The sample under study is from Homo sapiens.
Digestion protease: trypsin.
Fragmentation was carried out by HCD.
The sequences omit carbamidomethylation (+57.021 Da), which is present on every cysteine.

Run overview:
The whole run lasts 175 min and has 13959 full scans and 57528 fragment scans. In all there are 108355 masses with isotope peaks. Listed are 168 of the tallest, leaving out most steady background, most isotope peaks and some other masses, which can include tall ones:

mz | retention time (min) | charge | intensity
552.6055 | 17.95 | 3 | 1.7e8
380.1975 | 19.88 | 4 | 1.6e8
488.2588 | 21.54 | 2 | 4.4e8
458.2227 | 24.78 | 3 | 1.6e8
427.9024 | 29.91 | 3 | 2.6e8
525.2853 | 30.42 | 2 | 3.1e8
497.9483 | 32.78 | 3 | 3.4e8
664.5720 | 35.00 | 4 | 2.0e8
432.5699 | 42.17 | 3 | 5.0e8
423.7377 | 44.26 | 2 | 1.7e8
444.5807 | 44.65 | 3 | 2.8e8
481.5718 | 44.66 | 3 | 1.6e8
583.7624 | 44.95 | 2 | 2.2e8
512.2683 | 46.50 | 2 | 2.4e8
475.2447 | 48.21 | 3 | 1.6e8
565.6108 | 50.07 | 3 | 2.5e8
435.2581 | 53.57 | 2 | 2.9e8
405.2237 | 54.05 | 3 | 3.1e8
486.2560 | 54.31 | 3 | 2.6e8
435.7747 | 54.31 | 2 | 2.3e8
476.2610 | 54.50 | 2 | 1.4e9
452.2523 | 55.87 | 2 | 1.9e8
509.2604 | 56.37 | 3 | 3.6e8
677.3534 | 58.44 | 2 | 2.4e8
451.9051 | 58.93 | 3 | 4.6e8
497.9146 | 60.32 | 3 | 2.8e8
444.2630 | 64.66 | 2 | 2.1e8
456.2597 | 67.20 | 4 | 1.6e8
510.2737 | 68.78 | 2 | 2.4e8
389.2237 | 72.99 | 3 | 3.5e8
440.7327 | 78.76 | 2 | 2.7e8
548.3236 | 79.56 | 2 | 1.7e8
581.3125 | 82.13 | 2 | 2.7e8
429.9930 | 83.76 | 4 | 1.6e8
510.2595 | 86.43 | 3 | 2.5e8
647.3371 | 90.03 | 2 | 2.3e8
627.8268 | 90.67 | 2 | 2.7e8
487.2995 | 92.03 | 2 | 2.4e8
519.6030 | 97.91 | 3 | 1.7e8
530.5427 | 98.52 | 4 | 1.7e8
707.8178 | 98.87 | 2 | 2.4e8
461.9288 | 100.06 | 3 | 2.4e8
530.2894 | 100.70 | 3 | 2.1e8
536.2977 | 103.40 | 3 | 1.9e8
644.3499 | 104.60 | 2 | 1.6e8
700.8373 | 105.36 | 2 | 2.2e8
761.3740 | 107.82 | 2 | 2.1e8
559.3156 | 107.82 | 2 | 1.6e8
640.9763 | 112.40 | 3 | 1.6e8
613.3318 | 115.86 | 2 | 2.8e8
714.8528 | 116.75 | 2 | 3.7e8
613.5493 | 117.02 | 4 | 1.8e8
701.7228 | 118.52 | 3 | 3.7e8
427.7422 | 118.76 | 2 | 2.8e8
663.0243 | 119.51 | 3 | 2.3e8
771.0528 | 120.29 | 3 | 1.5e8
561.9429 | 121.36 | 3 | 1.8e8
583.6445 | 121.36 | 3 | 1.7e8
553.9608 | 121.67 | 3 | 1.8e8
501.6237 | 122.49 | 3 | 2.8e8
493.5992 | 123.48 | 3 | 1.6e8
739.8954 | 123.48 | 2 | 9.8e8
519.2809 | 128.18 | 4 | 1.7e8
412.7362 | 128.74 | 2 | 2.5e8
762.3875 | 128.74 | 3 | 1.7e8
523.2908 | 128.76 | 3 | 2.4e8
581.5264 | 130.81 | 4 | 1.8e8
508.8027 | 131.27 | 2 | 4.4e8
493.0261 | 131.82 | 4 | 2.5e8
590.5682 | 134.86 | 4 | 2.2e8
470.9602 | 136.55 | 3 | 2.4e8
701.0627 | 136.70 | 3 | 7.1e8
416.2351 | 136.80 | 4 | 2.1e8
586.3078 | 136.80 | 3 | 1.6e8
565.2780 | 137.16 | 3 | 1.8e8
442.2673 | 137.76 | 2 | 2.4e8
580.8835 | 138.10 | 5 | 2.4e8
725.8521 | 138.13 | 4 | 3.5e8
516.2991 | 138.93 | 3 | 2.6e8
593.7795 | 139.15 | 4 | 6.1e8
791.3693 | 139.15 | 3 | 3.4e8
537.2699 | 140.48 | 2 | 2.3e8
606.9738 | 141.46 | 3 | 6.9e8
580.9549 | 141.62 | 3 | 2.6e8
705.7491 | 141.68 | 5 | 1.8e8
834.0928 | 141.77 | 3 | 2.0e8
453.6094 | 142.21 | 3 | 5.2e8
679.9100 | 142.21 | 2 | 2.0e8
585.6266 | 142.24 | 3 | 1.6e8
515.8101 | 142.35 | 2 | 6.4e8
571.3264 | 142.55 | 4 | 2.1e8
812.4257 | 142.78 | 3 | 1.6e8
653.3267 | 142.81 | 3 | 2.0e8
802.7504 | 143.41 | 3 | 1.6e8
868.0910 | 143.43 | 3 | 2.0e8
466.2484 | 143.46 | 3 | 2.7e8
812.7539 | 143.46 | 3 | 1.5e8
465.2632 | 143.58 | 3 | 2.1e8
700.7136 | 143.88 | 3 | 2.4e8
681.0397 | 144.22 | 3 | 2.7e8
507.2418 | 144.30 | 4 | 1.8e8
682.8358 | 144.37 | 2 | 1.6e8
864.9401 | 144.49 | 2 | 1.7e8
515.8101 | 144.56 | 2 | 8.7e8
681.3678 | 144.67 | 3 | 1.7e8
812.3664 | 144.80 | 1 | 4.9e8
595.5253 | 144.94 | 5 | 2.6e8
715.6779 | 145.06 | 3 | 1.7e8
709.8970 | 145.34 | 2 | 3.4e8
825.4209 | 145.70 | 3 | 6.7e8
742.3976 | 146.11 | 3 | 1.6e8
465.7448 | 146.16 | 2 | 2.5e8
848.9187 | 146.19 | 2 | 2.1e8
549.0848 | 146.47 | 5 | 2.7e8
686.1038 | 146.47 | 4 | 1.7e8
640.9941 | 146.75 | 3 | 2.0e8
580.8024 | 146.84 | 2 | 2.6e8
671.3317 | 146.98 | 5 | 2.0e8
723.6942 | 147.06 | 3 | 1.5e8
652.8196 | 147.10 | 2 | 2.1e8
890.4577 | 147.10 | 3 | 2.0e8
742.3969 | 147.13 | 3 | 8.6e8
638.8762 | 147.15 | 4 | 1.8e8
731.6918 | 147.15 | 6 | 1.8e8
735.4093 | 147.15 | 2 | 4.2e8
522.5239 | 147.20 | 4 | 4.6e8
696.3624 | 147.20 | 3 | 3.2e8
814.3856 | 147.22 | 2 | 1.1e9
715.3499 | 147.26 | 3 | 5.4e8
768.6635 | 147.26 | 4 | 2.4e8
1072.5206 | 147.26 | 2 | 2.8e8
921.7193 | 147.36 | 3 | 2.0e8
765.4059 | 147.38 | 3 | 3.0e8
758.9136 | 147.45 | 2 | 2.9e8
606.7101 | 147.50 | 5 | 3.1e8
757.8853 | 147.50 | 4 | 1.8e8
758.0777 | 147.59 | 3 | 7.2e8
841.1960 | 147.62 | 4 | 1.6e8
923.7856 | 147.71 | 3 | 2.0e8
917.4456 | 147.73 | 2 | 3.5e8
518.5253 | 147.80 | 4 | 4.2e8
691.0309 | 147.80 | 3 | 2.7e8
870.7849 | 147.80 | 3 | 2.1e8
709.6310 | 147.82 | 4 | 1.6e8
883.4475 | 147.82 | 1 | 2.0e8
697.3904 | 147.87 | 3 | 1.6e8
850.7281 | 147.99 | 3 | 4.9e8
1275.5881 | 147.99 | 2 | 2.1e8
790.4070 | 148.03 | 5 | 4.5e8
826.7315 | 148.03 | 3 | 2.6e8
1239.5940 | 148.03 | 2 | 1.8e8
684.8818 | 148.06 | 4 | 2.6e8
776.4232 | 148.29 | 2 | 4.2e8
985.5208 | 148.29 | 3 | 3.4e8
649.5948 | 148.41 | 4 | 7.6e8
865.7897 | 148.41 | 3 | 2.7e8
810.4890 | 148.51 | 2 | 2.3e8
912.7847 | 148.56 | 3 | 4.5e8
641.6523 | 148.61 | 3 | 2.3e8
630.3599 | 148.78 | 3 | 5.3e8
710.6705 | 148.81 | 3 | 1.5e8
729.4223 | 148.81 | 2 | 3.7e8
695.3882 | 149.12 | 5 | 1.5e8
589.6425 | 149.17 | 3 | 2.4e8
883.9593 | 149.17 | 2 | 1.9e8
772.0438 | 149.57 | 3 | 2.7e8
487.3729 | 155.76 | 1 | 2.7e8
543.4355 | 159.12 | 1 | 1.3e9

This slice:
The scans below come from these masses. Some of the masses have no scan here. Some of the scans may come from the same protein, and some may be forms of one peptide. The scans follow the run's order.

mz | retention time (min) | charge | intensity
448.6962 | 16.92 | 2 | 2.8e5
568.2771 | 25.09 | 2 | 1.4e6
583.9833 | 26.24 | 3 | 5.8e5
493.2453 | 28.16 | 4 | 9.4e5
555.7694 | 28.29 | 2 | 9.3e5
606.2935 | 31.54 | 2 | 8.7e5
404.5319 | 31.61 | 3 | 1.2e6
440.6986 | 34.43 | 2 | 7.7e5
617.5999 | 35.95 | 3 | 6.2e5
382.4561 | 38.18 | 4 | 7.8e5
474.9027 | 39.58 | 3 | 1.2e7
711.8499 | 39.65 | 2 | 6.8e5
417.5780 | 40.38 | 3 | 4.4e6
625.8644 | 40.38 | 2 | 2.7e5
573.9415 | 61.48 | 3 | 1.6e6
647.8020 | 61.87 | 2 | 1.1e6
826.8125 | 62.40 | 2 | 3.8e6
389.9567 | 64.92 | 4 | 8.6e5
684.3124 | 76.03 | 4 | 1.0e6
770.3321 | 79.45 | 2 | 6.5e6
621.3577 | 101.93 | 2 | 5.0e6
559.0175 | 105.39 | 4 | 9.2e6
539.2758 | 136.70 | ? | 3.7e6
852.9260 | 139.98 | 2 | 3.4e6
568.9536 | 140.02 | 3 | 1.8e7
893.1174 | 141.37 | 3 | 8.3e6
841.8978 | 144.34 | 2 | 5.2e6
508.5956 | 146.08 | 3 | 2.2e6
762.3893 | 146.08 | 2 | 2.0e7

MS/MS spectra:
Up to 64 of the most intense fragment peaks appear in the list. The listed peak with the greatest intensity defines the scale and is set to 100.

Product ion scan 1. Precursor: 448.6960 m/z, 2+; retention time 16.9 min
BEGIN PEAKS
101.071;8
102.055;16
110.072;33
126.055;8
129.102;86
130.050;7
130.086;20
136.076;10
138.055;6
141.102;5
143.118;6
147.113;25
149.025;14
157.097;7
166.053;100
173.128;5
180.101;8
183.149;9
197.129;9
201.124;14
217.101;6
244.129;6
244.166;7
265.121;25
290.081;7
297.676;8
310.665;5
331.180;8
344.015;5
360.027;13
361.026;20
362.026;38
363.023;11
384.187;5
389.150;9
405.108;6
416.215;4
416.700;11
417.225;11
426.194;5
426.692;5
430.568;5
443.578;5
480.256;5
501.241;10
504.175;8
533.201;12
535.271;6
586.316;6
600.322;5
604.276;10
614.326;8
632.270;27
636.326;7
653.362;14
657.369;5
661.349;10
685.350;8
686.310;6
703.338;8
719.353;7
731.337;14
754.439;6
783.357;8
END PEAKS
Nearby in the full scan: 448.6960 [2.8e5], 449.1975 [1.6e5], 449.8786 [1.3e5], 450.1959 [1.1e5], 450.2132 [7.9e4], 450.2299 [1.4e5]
Call: KDCEVVM[+15.9949]
P(correct): 0.95
Fragment assignments: 102.055 immonium E | 166.053 y1 | 201.124 y2-64 | 244.129 b2 | 265.121 y2 | 389.150 int CEV | 405.108 int DCE | 416.700 p-64^2 | 504.175 int DCEV | 533.201 b4 | 604.276 a5 | 632.270 b5 | 731.337 b6

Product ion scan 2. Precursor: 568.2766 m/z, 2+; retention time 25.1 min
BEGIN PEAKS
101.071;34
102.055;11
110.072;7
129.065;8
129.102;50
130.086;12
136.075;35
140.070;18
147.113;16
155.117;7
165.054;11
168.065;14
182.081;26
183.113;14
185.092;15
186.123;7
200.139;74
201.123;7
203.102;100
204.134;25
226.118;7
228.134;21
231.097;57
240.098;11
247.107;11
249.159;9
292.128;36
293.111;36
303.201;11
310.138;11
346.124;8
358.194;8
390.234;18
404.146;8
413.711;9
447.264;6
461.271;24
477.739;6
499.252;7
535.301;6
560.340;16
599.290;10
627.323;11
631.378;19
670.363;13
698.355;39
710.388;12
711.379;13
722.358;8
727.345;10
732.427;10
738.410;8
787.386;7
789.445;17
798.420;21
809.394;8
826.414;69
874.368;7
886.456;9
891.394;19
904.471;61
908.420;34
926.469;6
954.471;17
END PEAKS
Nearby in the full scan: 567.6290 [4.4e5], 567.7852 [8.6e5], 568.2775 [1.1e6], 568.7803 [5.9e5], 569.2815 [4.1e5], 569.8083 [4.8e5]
Call: NLNREAQQY
P(correct): 0.98
Fragment assignments: 101.071 immonium Q | 102.055 immonium E | 136.075 immonium Y | 182.081 y1 | 200.139 a2 | 228.134 b2 | 292.128 y2-18 | 293.111 y2-17 | 310.138 y2 | 413.711 b7^2 | 477.739 b8^2 | 627.323 b5 | 670.363 a6 | 698.355 b6 | 798.420 a7 | 809.394 b7-17 | 826.414 b7 | 891.394 y7-17 | 908.420 y7 | 954.471 b8

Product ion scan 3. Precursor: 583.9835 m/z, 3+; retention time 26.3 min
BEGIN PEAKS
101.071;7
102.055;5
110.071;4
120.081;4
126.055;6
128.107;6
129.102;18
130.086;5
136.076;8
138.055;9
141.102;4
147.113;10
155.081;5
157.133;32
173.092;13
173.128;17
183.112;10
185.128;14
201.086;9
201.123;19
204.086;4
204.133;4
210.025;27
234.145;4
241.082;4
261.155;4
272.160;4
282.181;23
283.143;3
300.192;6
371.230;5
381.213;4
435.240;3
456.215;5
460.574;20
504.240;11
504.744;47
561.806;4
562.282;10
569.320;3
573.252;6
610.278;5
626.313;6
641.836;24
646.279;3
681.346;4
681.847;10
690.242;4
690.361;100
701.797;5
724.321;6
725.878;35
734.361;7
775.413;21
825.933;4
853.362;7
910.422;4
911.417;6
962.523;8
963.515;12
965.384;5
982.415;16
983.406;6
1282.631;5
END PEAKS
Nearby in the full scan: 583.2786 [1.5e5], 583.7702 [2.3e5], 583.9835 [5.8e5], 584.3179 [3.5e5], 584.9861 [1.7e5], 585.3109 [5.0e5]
Call: VTVAPPGARQGQQQAGGK
P(correct): 0.90
Fragment assignments: 101.071 immonium Q | 129.102 y1-18 | 130.086 y1-17 | 147.113 y1 | 155.081 int PG | 173.128 a2 | 183.112 b2-18 | 201.123 b2 | 204.133 y2 | 261.155 y3 | 272.160 int TVA | 282.181 b3-18 | 300.192 b3 | 371.230 b4 | 641.836 y13^2 | 681.847 y14-17^2 | 690.361 y14^2 | 725.878 y15^2 | 775.413 y16^2 | 825.933 y17^2

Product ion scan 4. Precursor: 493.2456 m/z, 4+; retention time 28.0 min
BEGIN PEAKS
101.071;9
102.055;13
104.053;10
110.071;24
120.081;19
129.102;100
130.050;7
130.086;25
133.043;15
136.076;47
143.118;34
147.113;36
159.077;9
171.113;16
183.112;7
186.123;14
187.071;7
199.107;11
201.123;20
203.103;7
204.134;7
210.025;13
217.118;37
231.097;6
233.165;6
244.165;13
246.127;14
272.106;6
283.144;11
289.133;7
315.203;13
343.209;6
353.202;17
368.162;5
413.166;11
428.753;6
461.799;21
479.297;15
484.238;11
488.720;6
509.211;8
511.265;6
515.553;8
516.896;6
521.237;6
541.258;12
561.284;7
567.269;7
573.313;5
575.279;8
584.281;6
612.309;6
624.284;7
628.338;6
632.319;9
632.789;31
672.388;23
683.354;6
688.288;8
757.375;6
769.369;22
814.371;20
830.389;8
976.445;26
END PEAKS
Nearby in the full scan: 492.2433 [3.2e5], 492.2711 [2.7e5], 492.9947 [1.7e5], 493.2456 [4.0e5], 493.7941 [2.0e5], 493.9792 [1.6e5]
Call: CKPNQTRTYDPEGFKK isolated at M+1
P(correct): 0.90
Fragment assignments: 101.071 immonium Q | 102.055 immonium E | 120.081 immonium F | 129.102 y1-18 | 130.086 y1-17 | 133.043 a1 | 136.076 immonium Y | 147.113 y1 | 272.106 b2-17 | 289.133 b2 | 353.202 y6^2 | 479.297 y4 | 575.279 b9^2 | 612.309 y10-17^2 | 632.789 b10^2

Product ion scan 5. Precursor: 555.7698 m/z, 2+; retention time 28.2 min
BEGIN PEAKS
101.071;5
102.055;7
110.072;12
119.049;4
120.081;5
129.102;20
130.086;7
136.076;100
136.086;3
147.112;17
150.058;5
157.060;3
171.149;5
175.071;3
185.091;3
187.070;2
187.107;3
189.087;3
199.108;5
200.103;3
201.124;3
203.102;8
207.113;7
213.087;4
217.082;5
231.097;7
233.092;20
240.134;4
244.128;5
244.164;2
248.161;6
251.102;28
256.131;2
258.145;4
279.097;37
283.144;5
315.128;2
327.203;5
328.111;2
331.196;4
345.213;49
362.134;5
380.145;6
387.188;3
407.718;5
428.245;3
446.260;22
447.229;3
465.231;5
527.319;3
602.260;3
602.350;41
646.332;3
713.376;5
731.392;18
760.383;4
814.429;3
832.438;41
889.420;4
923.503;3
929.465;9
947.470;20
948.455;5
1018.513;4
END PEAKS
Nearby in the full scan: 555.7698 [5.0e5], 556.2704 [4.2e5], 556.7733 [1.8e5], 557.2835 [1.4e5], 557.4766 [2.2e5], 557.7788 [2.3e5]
Call: YDTEGVTPTK
P(correct): 0.99
Fragment assignments: 102.055 immonium E | 129.102 y1-18 | 130.086 y1-17 | 136.076 immonium Y | 147.112 y1 | 187.070 int EG | 189.087 int DT-28 | 199.108 int TP | 201.124 int VT | 203.102 int TE-28 | 213.087 int TE-18 | 217.082 int DT | 231.097 int TE | 240.134 int GVT-18 | 248.161 y2 | 251.102 a2 | 258.145 int GVT | 279.097 b2 | 327.203 y3-18 | 345.213 y3 | 362.134 b3-18 | 380.145 b3 | 387.188 int TEGV | 407.718 y8-18^2 | 428.245 y4-18 | 446.260 y4 | 465.231 y9-18^2 | 527.319 y5-18 | 602.350 y6 | 713.376 y7-18 | 731.392 y7 | 814.429 y8-18 | 832.438 y8 | 947.470 y9

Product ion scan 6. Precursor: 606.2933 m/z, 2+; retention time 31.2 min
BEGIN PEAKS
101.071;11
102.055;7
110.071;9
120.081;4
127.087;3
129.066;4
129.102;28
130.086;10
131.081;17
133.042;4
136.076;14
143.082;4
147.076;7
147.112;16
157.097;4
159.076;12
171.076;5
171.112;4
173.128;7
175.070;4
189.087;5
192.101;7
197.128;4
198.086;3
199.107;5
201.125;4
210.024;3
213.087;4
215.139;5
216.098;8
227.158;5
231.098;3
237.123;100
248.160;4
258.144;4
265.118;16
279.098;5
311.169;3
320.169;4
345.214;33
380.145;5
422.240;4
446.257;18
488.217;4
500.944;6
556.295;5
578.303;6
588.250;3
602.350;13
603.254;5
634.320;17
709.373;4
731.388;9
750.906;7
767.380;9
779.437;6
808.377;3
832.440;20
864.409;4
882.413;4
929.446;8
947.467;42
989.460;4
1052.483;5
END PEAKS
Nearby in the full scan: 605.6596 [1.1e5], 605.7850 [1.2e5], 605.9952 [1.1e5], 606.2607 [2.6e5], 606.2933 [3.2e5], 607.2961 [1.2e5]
Relative to scan 5, this peptide measures about 101.05 Da heavier. Shared peaks include that scan's y1, y2, y3, y4, y6, y7, y8 and y9. Moved by the same mass: scan 5's b2 to 380.145 (b3 here).
Call: TYDTEGVTPTK
P(correct): 0.99
Fragment assignments: 102.055 immonium E | 129.102 y1-18 | 130.086 y1-17 | 136.076 immonium Y | 147.112 y1 | 157.097 int GV | 171.112 int TP-28 | 173.128 int VT-28 | 199.107 int TP | 201.125 int VT | 213.087 int TE-18 | 231.098 int TE | 237.123 a2 | 248.160 y2 | 258.144 int GVT | 265.118 b2 | 279.098 int YD | 345.214 y3 | 380.145 b3 | 446.257 y4 | 602.350 y6 | 731.388 y7 | 832.440 y8 | 947.467 y9

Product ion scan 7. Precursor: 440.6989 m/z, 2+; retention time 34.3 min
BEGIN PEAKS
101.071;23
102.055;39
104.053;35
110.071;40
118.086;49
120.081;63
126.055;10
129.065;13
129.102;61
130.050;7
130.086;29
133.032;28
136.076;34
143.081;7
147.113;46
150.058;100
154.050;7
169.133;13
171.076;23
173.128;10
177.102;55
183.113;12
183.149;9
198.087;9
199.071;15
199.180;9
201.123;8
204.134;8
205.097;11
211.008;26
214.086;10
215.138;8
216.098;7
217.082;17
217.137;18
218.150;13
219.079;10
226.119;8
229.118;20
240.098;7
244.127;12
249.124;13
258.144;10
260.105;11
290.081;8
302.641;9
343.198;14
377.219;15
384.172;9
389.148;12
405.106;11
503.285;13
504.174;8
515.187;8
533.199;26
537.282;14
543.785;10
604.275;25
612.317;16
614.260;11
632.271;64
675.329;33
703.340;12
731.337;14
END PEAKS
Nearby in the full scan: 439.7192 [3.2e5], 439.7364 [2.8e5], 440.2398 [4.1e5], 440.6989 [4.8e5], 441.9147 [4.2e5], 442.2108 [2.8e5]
Compared with scan 1, this peptide measures about 15.99 Da lighter. Shared peaks include that scan's b2, b4, b5 and b6. Moved by the same mass: scan 1's y1 to 150.058, y2 to 249.124.
Call: KDCEVVM
P(correct): 0.95
Fragment assignments: 102.055 immonium E | 104.053 immonium M | 150.058 y1 | 226.119 b2-18 | 244.127 b2 | 249.124 y2 | 389.148 int CEV | 405.106 int DCE | 504.174 int DCEV | 515.187 b4-18 | 533.199 b4 | 604.275 a5 | 614.260 b5-18 | 632.271 b5 | 703.340 a6 | 731.337 b6

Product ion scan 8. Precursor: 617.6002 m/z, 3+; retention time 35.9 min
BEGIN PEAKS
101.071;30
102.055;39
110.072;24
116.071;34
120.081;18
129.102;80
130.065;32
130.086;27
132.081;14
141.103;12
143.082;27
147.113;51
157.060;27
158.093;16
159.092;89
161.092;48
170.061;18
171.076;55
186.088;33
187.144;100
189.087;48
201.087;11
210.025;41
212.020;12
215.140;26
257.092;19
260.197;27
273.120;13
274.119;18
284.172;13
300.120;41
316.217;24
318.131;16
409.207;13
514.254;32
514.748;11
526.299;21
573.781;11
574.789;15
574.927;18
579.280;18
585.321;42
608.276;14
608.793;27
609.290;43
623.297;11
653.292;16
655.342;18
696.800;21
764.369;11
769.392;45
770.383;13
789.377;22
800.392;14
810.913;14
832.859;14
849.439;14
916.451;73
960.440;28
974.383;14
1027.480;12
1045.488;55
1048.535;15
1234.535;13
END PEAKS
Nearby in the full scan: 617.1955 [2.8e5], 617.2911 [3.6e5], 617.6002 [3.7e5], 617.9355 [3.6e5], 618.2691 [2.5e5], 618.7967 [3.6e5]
Call: WSGQSAGGCGNFQETHK
P(correct): 0.99
Fragment assignments: 101.071 immonium Q | 102.055 immonium E | 110.072 immonium H | 120.081 immonium F | 129.102 y1-18 | 130.086 y1-17 | 147.113 y1 | 159.092 immonium W | 186.088 int AGG | 273.120 int SGQ | 274.119 b2 | 284.172 y2 | 514.254 y4 | 653.292 y12^2 | 696.800 y13^2 | 789.377 y6 | 832.859 y16^2 | 960.440 y8 | 1234.535 y11

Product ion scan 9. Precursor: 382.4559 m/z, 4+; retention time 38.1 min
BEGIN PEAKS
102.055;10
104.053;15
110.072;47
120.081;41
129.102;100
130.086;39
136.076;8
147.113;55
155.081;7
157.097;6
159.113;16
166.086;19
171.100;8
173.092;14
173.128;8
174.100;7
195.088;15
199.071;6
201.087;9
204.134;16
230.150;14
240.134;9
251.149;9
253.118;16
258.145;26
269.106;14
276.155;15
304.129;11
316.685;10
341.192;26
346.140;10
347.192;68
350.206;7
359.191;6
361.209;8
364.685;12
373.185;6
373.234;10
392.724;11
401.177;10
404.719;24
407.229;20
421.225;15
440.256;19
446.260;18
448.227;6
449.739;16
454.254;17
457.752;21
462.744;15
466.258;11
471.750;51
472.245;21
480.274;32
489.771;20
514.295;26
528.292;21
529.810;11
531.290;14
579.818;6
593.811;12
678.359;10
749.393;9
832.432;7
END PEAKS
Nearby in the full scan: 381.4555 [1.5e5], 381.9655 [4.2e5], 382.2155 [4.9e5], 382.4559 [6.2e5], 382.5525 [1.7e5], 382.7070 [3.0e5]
Call: ACRRPSLTIMHGK
P(correct): 0.99
Fragment assignments: 104.053 immonium M | 110.072 immonium H | 129.102 y1-18 | 130.086 y1-17 | 147.113 y1 | 171.100 y3^2 | 204.134 y2 | 341.192 y3 | 364.685 b6^2 | 421.225 b7^2 | 462.744 b8-18^2 | 471.750 b8^2 | 528.292 b9^2 | 593.811 b10^2

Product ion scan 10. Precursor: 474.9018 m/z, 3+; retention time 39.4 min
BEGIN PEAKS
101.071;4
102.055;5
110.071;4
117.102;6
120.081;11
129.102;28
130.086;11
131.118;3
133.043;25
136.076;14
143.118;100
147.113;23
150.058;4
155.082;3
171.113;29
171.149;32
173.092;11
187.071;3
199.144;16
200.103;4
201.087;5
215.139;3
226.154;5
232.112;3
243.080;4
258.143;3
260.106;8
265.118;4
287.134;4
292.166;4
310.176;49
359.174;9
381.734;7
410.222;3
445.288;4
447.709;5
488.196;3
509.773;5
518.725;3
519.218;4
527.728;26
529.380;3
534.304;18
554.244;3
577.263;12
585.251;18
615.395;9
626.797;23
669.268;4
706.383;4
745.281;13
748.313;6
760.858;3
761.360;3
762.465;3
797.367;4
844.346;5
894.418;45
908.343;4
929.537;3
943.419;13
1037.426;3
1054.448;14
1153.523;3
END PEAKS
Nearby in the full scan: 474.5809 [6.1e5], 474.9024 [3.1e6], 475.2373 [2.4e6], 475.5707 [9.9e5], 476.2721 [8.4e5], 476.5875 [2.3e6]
Call: AVVVCPKDEDYK
P(correct): 0.99
Fragment assignments: 102.055 immonium E | 129.102 y1-18 | 130.086 y1-17 | 133.043 immonium C(cam) | 136.076 immonium Y | 143.118 a2 | 147.113 y1 | 171.113 b2 | 171.149 int VV-28 | 199.144 int VV | 226.154 int PK | 232.112 int VC-28 | 260.106 int VC | 292.166 y2-18 | 310.176 y2 | 359.174 int VVC | 447.709 y7^2 | 488.196 int KDED | 518.725 y8-18^2 | 519.218 y8-17^2 | 527.728 y8^2 | 554.244 y4 | 577.263 y9^2 | 585.251 int PKDED | 626.797 y10^2 | 669.268 y5 | 748.313 int PKDEDY | 797.367 y6 | 894.418 y7 | 1037.426 y8-17 | 1054.448 y8 | 1153.523 y9

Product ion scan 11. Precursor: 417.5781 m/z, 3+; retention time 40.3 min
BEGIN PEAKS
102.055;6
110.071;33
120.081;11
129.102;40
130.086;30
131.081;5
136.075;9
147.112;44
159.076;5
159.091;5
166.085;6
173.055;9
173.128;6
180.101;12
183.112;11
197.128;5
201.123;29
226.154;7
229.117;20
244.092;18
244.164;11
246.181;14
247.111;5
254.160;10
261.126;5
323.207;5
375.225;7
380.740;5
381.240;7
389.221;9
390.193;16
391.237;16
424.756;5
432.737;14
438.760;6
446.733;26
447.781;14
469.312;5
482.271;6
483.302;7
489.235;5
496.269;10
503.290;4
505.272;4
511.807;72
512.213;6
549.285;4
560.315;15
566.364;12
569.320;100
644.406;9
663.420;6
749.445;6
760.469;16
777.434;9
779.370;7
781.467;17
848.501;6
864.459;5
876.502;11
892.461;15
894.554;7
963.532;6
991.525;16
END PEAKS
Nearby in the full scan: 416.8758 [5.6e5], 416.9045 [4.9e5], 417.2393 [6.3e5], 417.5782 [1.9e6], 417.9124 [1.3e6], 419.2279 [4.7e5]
Call: IDGALHRELVK
P(correct): 0.99
Fragment assignments: 102.055 immonium E | 110.071 immonium H | 129.102 y1-18 | 130.086 y1-17 | 147.112 y1 | 173.055 int DG | 201.123 a2 | 229.117 b2 | 244.092 int DGA | 246.181 y2 | 391.237 y6^2 | 446.733 b8^2 | 447.781 y7^2 | 483.302 y8^2 | 503.290 y9-17^2 | 511.807 y9^2 | 560.315 y10-18^2 | 569.320 y10^2 | 644.406 y5 | 781.467 y6 | 892.461 b8 | 894.554 y7

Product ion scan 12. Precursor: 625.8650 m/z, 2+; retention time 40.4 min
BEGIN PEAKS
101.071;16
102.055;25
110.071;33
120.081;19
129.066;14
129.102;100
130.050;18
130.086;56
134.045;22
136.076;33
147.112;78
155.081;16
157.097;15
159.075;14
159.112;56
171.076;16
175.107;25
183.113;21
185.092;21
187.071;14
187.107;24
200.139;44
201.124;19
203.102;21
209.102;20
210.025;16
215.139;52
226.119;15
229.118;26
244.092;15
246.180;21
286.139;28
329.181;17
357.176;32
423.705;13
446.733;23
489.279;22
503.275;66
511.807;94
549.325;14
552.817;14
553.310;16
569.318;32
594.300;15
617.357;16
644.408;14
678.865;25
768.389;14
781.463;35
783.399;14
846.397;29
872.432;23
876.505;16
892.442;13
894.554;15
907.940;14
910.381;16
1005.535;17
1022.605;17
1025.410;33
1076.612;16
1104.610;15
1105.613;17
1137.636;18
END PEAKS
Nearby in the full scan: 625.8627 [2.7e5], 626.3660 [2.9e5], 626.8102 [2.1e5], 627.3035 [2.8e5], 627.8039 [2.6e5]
The same neutral mass as scan 11, in a different charge state and at about the same time. Shared peaks include scan 11's b8^2, y1, y2, y5, y6, y7, y9^2 and y10^2.
Call: IDGALHRELVK
P(correct): 0.99
Fragment assignments: 101.071 int GA-28 | 102.055 immonium E | 110.071 immonium H | 129.066 int GA | 129.102 y1-18 | 130.086 y1-17 | 147.112 y1 | 201.124 a2 | 229.118 b2 | 244.092 int DGA | 246.180 y2 | 286.139 b3 | 329.181 a4 | 357.176 b4 | 446.733 b8^2 | 503.275 b9^2 | 511.807 y9^2 | 552.817 b10^2 | 569.318 y10^2 | 644.408 y5 | 781.463 y6 | 894.554 y7 | 1005.535 b9 | 1022.605 y9 | 1076.612 a10 | 1104.610 b10 | 1105.613 b10 iso1 | 1137.636 y10

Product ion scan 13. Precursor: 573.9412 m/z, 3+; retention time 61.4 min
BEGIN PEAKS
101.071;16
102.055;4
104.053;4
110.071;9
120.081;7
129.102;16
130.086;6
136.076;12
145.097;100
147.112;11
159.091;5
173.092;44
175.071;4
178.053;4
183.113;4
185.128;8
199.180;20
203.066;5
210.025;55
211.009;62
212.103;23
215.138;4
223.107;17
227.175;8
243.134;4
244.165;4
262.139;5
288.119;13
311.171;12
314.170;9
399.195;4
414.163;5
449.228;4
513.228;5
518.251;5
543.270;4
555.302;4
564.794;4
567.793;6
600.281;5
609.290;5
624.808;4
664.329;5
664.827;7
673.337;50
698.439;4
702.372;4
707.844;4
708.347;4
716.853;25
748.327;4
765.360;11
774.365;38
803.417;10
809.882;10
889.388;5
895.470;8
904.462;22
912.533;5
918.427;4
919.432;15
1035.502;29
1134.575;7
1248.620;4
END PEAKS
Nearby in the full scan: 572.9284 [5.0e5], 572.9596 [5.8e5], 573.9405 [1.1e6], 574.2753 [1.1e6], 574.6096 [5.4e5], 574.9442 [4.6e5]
Call: TADSPNVMTTFRHDK
P(correct): 0.99
Fragment assignments: 104.053 immonium M | 110.071 immonium H | 120.081 immonium F | 129.102 y1-18 | 130.086 y1-17 | 145.097 a2 | 147.112 y1 | 173.092 b2 | 175.071 int DS-28 | 203.066 int DS | 212.103 int PN | 262.139 y2 | 288.119 b3 | 311.171 int PNV | 399.195 y3 | 414.163 int DSPN | 518.251 y8^2 | 555.302 y4 | 567.793 y9^2 | 624.808 y10^2 | 664.329 y11-18^2 | 664.827 y11-17^2 | 673.337 y11^2 | 702.372 y5 | 707.844 y12-18^2 | 708.347 y12-17^2 | 716.853 y12^2 | 765.360 y13-18^2 | 774.365 y13^2 | 803.417 y6 | 809.882 y14^2 | 904.462 y7 | 1035.502 y8 | 1134.575 y9 | 1248.620 y10

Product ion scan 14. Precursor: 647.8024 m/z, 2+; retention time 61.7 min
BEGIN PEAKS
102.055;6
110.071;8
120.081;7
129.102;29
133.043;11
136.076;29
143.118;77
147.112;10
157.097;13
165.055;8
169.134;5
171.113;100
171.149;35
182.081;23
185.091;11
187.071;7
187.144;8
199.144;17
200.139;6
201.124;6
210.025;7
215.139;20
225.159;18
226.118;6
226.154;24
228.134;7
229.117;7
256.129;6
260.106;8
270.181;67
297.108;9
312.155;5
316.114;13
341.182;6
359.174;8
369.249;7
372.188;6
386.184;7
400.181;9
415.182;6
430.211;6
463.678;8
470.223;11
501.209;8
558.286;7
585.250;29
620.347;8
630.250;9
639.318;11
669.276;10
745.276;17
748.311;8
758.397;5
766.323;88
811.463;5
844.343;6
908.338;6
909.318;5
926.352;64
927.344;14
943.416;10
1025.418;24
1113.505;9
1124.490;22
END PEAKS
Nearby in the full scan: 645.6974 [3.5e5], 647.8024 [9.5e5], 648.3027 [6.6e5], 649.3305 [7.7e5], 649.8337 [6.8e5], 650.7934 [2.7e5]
Relative to scan 10, this peptide measures about 128.09 Da lighter. The peaks in common include scan 10's b2. Shifted by that mass, divided by the ion's charge: that scan's y2 to 182.081 (y1 here), y6 to 669.276 (y5 here), y7 to 766.323 (y6 here), y8 to 926.352 (y7 here), y8^2 to 463.678 (y7^2 here).
Call: AVVVCPKDEDY
P(correct): 0.99
Fragment assignments: 102.055 immonium E | 133.043 immonium C(cam) | 136.076 immonium Y | 143.118 a2 | 171.113 b2 | 171.149 int VV-28 | 182.081 y1 | 199.144 int VV | 226.154 int PK | 260.106 int VC | 270.181 b3 | 297.108 y2 | 341.182 int PKD | 359.174 int VVC | 369.249 b4 | 386.184 int CPK | 463.678 y7^2 | 470.223 int PKDE | 501.209 int CPKD | 585.250 int PKDED | 669.276 y5 | 748.311 y6-18 | 766.323 y6 | 908.338 y7-18 | 926.352 y7 | 1025.418 y8 | 1124.490 y9

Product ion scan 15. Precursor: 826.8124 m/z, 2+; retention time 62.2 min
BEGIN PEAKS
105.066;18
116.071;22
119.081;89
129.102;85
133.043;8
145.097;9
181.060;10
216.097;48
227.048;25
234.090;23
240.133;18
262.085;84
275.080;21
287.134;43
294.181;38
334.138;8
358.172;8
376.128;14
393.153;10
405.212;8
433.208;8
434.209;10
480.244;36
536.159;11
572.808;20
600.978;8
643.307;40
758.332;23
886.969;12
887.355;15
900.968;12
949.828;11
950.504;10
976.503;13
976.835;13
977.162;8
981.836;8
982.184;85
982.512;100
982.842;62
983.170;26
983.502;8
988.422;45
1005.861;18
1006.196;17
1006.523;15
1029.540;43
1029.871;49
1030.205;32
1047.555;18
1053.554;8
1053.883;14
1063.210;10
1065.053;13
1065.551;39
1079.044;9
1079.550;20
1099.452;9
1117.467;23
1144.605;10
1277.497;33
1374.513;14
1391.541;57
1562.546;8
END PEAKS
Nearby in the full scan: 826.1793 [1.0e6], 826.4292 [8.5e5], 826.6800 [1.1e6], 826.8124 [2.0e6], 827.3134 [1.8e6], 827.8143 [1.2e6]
Call: TCNCETEDYGEKF
P(correct): 0.99
Fragment assignments: 133.043 immonium C(cam) | 234.090 a2 | 262.085 b2 | 294.181 y2 | 376.128 b3 | 405.212 y3-18 | 480.244 y4 | 536.159 b4 | 643.307 y5 | 758.332 y6 | 988.422 y8 | 1099.452 y9-18 | 1117.467 y9 | 1277.497 y10 | 1374.513 y11-17 | 1391.541 y11

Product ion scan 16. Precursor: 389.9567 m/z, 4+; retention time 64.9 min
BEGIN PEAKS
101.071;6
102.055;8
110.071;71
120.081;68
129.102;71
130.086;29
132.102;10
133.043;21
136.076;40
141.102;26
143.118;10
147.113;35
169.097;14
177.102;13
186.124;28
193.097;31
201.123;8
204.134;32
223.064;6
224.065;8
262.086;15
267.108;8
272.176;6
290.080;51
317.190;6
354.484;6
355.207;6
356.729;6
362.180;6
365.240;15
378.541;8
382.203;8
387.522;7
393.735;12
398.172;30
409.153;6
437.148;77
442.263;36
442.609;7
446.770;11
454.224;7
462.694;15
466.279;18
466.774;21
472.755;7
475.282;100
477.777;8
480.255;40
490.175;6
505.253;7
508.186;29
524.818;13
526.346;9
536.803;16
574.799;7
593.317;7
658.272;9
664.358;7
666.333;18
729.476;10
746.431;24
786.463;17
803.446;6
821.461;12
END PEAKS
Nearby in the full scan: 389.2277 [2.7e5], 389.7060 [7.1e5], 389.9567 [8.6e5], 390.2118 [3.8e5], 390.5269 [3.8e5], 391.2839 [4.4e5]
Call: CEFAVGYQRLKGK isolated at M+1
P(correct): 0.99
Fragment assignments: 101.071 immonium Q | 102.055 immonium E | 120.081 immonium F | 129.102 y1-18 | 130.086 y1-17 | 133.043 a1 | 136.076 immonium Y | 147.113 y1 | 186.124 y2-18 | 204.134 y2 | 262.086 a2 | 290.080 b2 | 317.190 y8^3 | 356.729 y6-17^2 | 365.240 y6^2 | 409.153 a3 | 437.148 b3 | 446.770 y7^2 | 466.774 y8-17^2 | 475.282 y8^2 | 490.175 b4-18 | 505.253 int GYQR | 508.186 b4 | 524.818 y9^2 | 526.346 int QRLK | 729.476 y6

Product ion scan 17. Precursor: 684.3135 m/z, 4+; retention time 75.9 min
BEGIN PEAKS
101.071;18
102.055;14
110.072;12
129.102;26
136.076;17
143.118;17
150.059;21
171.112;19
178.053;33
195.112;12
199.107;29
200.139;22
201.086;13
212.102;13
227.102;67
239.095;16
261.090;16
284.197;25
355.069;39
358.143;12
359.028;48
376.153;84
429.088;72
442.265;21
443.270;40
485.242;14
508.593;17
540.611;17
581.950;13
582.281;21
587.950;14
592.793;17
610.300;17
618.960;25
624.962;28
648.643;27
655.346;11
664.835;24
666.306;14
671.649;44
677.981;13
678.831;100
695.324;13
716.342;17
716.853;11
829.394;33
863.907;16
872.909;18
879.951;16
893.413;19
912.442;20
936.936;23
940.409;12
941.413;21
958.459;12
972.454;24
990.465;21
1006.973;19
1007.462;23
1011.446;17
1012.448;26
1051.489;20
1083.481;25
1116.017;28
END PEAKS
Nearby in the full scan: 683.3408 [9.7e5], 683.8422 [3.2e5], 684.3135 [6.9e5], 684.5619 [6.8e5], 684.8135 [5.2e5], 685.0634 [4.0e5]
Call: QRTNFHQRFESPESQASAEQPEM
P(correct): 0.90
Fragment assignments: 101.071 a1 | 102.055 immonium E | 110.072 immonium H | 150.059 y1 | 261.090 y2-18 | 358.143 y3-18 | 376.153 y3 | 582.281 b14^3 | 624.962 b15^3 | 648.643 b16^3 | 716.342 b11^2 | 829.394 b13^2 | 863.907 b14-18^2 | 872.909 b14^2 | 912.442 b7 | 936.936 b15^2 | 972.454 b16^2 | 1006.973 b17-18^2 | 1007.462 b17-17^2 | 1051.489 b18^2 | 1116.017 b19^2

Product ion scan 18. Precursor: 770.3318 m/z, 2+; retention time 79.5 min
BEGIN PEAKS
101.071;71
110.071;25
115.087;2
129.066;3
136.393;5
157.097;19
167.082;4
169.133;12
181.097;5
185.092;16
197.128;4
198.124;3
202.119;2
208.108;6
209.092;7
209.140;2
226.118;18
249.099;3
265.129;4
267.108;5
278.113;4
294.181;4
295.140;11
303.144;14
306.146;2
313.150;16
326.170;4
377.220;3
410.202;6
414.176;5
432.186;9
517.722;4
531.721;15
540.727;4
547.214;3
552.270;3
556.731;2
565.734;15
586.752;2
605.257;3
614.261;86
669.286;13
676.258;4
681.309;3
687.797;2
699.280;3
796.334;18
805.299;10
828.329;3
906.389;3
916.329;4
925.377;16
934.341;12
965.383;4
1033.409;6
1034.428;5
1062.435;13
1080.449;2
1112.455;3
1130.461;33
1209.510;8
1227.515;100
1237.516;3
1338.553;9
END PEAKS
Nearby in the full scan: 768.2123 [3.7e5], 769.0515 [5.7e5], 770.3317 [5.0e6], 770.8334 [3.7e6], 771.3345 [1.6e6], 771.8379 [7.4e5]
Call: SPQPPVEEEDEHF
P(correct): 0.99
Fragment assignments: 101.071 immonium Q | 110.071 immonium H | 157.097 a2 | 167.082 b2-18 | 169.133 int PV-28 | 185.092 b2 | 197.128 int PV | 198.124 int PQ-28 | 226.118 int PQ | 249.099 int EH-18 | 267.108 int EH | 294.181 int PPV | 295.140 b3-18 | 303.144 y2 | 313.150 b3 | 326.170 int PVE | 410.202 b4 | 414.176 y3-18 | 432.186 y3 | 547.214 y4 | 556.731 y9-18^2 | 565.734 y9^2 | 605.257 y10-18^2 | 614.261 y10^2 | 669.286 y11-18^2 | 676.258 y5 | 681.309 int PPVEEE | 687.797 b12^2 | 699.280 int PVEEED | 805.299 y6 | 916.329 y7-18 | 934.341 y7 | 1033.409 y8 | 1112.455 y9-18 | 1130.461 y9 | 1209.510 y10-18 | 1227.515 y10 | 1237.516 b11 | 1338.553 y11-17

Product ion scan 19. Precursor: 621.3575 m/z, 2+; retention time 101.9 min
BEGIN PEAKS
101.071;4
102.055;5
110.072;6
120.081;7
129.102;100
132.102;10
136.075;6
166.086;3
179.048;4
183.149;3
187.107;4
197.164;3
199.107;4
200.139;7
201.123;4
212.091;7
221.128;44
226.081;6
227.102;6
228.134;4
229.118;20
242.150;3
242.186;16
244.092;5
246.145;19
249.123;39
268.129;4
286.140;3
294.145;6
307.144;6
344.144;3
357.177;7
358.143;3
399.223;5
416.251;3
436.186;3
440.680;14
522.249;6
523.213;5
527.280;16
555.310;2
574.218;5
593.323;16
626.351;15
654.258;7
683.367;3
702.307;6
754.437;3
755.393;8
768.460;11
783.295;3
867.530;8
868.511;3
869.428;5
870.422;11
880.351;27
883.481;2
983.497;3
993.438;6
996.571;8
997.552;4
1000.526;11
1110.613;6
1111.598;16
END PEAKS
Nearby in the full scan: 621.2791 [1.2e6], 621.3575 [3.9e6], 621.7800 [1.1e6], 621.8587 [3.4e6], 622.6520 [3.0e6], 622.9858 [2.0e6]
Call: IKPSTLQVENI
P(correct): 0.99
Fragment assignments: 101.071 immonium Q | 102.055 immonium E | 132.102 y1 | 228.134 y2-18 | 229.118 y2-17 | 242.186 b2 | 246.145 y2 | 268.129 int PST-18 | 286.140 int PST | 357.177 y3-18 | 399.223 int PSTL | 527.280 int PSTLQ | 626.351 int PSTLQV | 768.460 b7 | 867.530 b8 | 983.497 y9-17 | 996.571 b9 | 1000.526 y9 | 1110.613 b10 | 1111.598 y10-17

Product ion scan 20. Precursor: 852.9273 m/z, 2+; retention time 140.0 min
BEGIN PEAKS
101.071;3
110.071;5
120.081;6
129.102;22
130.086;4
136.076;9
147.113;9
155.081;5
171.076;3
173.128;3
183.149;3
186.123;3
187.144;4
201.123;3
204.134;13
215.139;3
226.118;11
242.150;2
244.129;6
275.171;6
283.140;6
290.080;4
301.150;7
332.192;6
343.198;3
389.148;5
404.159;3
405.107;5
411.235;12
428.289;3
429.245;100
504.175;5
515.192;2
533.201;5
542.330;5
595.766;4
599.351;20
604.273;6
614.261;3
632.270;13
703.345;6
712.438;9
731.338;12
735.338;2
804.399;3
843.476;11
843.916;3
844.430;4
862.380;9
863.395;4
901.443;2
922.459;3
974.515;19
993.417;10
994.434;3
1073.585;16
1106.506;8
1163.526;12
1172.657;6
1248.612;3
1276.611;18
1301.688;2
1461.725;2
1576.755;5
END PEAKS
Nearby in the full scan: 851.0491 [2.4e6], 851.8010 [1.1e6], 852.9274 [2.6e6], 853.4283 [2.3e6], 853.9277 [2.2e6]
Against scan 7, the neutral mass is about 824.46 Da heavier. Shared peaks include that scan's b2, b4, b5 and b6. Moved by the same mass: that scan's y1 to 974.515 (y10 here), y2 to 1073.585 (y11 here).
Call: KDCEVVMMIGLPGAGK
P(correct): 0.99
Fragment assignments: 129.102 y1-18 | 130.086 y1-17 | 147.113 y1 | 155.081 int PG | 186.123 y2-18 | 204.134 y2 | 226.118 b2-18 | 244.129 b2 | 275.171 y3 | 283.140 int PGAG | 290.080 int CE | 332.192 y4 | 389.148 int CEV | 404.159 b3 | 405.107 int DCE | 429.245 y5 | 504.175 int DCEV | 515.192 b4-18 | 533.201 b4 | 542.330 y6 | 599.351 y7 | 604.273 a5 | 614.261 b5-18 | 632.270 b5 | 703.345 a6 | 712.438 y8 | 731.338 b6 | 843.476 y9 | 843.916 p-18^2 | 862.380 b7 | 974.515 y10 | 993.417 b8 | 1073.585 y11 | 1106.506 b9 | 1163.526 b10 | 1172.657 y12 | 1248.612 a11 | 1276.611 b11 | 1301.688 y13 | 1461.725 y14 | 1576.755 y15

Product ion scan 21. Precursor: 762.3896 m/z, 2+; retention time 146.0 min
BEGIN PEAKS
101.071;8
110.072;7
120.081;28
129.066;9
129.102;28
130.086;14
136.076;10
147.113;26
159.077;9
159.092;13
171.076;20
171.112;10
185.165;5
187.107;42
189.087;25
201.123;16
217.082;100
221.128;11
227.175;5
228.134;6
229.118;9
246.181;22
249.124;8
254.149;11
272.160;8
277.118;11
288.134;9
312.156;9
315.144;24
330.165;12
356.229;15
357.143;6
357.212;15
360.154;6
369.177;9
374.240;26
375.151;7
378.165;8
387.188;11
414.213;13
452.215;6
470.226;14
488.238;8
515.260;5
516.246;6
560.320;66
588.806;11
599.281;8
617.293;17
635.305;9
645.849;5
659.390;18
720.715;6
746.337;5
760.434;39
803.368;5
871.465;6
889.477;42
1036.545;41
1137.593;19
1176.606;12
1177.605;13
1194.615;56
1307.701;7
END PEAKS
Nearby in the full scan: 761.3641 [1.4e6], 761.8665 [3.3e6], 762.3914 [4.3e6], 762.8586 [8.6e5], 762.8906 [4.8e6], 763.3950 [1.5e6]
Call: TDIGTFETVWQVK
P(correct): 0.99
Fragment assignments: 101.071 immonium Q | 120.081 immonium F | 129.102 y1-18 | 130.086 y1-17 | 147.113 y1 | 159.077 int GT | 159.092 immonium W | 171.112 int IG | 189.087 a2 | 201.123 int TV | 217.082 b2 | 221.128 int TF-28 | 228.134 int QV | 229.118 int DI | 246.181 y2 | 249.124 int TF | 254.149 int IGT-18 | 272.160 int IGT | 277.118 int FE | 312.156 b3-18 | 315.144 int WQ | 330.165 b3 | 356.229 y3-18 | 357.212 y3-17 | 360.154 int TFE-18 | 369.177 b4-18 | 374.240 y3 | 378.165 int TFE | 387.188 b4 | 414.213 int VWQ | 470.226 b5-18 | 488.238 b5 | 515.260 int TVWQ | 516.246 int ETVW | 560.320 y4 | 588.806 y10-18^2 | 617.293 b6-18 | 635.305 b6 | 659.390 y5 | 746.337 b7-18 | 760.434 y6 | 871.465 y7-18 | 889.477 y7 | 1036.545 y8 | 1137.593 y9 | 1176.606 y10-18 | 1177.605 y10-18 iso1 | 1194.615 y10 | 1307.701 y11

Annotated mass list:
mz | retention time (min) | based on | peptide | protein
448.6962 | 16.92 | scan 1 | KDCEVVM[+15.9949] | HNRNPU
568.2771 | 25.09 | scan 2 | NLNREAQQY | GLIPR2
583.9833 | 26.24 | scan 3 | VTVAPPGARQGQQQAGGK | HNRNPU
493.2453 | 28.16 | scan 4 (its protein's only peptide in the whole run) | CKPNQTRTYDPEGFKK isolated at M+1 | NUDT10 (or a close relative) (rests on one peptide)
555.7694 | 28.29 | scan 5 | YDTEGVTPTK | CNRIP1
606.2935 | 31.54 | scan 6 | TYDTEGVTPTK | CNRIP1
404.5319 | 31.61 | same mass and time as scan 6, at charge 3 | TYDTEGVTPTK | CNRIP1
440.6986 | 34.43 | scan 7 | KDCEVVM | HNRNPU
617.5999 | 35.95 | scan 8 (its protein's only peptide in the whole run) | WSGQSAGGCGNFQETHK | CAPN7 (rests on one peptide)
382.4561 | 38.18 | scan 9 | ACRRPSLTIMHGK | STXBP5L
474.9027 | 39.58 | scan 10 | AVVVCPKDEDYK | HNRNPU
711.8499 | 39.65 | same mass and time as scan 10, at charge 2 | AVVVCPKDEDYK | HNRNPU
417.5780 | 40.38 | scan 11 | IDGALHRELVK | TRMT10C
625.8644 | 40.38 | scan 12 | IDGALHRELVK | TRMT10C
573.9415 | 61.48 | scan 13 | TADSPNVMTTFRHDK | TRMT10C
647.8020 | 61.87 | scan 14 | AVVVCPKDEDY | HNRNPU
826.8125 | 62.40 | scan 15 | TCNCETEDYGEKF | HNRNPU
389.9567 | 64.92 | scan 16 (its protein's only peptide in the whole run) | CEFAVGYQRLKGK isolated at M+1 | LARS1 (rests on one peptide)
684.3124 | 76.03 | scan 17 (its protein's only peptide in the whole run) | QRTNFHQRFESPESQASAEQPEM | VPS26A (rests on one peptide)
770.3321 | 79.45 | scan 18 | SPQPPVEEEDEHF | HNRNPU
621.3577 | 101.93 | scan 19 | IKPSTLQVENI | CNRIP1
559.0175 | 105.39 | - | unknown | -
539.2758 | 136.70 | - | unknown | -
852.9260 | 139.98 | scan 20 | KDCEVVMMIGLPGAGK | HNRNPU
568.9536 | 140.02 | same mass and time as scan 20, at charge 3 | KDCEVVMMIGLPGAGK | HNRNPU
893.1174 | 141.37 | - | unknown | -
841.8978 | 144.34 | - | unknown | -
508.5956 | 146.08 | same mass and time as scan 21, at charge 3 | TDIGTFETVWQVK | CNRIP1
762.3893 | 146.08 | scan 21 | TDIGTFETVWQVK | CNRIP1

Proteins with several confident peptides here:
- Scans 1, 3, 7, 10, 14, 15, 18 and 20: 7 peptides of Heterogeneous nuclear ribonucleoprotein U (HNRNPU, Q00839). These scans cover residues 196-213, 271-283, 388-400, 495-510 and 603-614 of its 825 residues.
- Scans 5, 6, 19 and 21: 4 peptides of CB1 cannabinoid receptor-interacting protein 1 (CNRIP1, Q96F85). These scans cover residues 52-62, 88-98 and 112-124 of its 164 residues.
- Scans 11, 12 and 13: 2 peptides of tRNA methyltransferase 10 homolog C (TRMT10C, Q7L0Y3). These scans cover residues 250-260 and 291-305 of its 403 residues.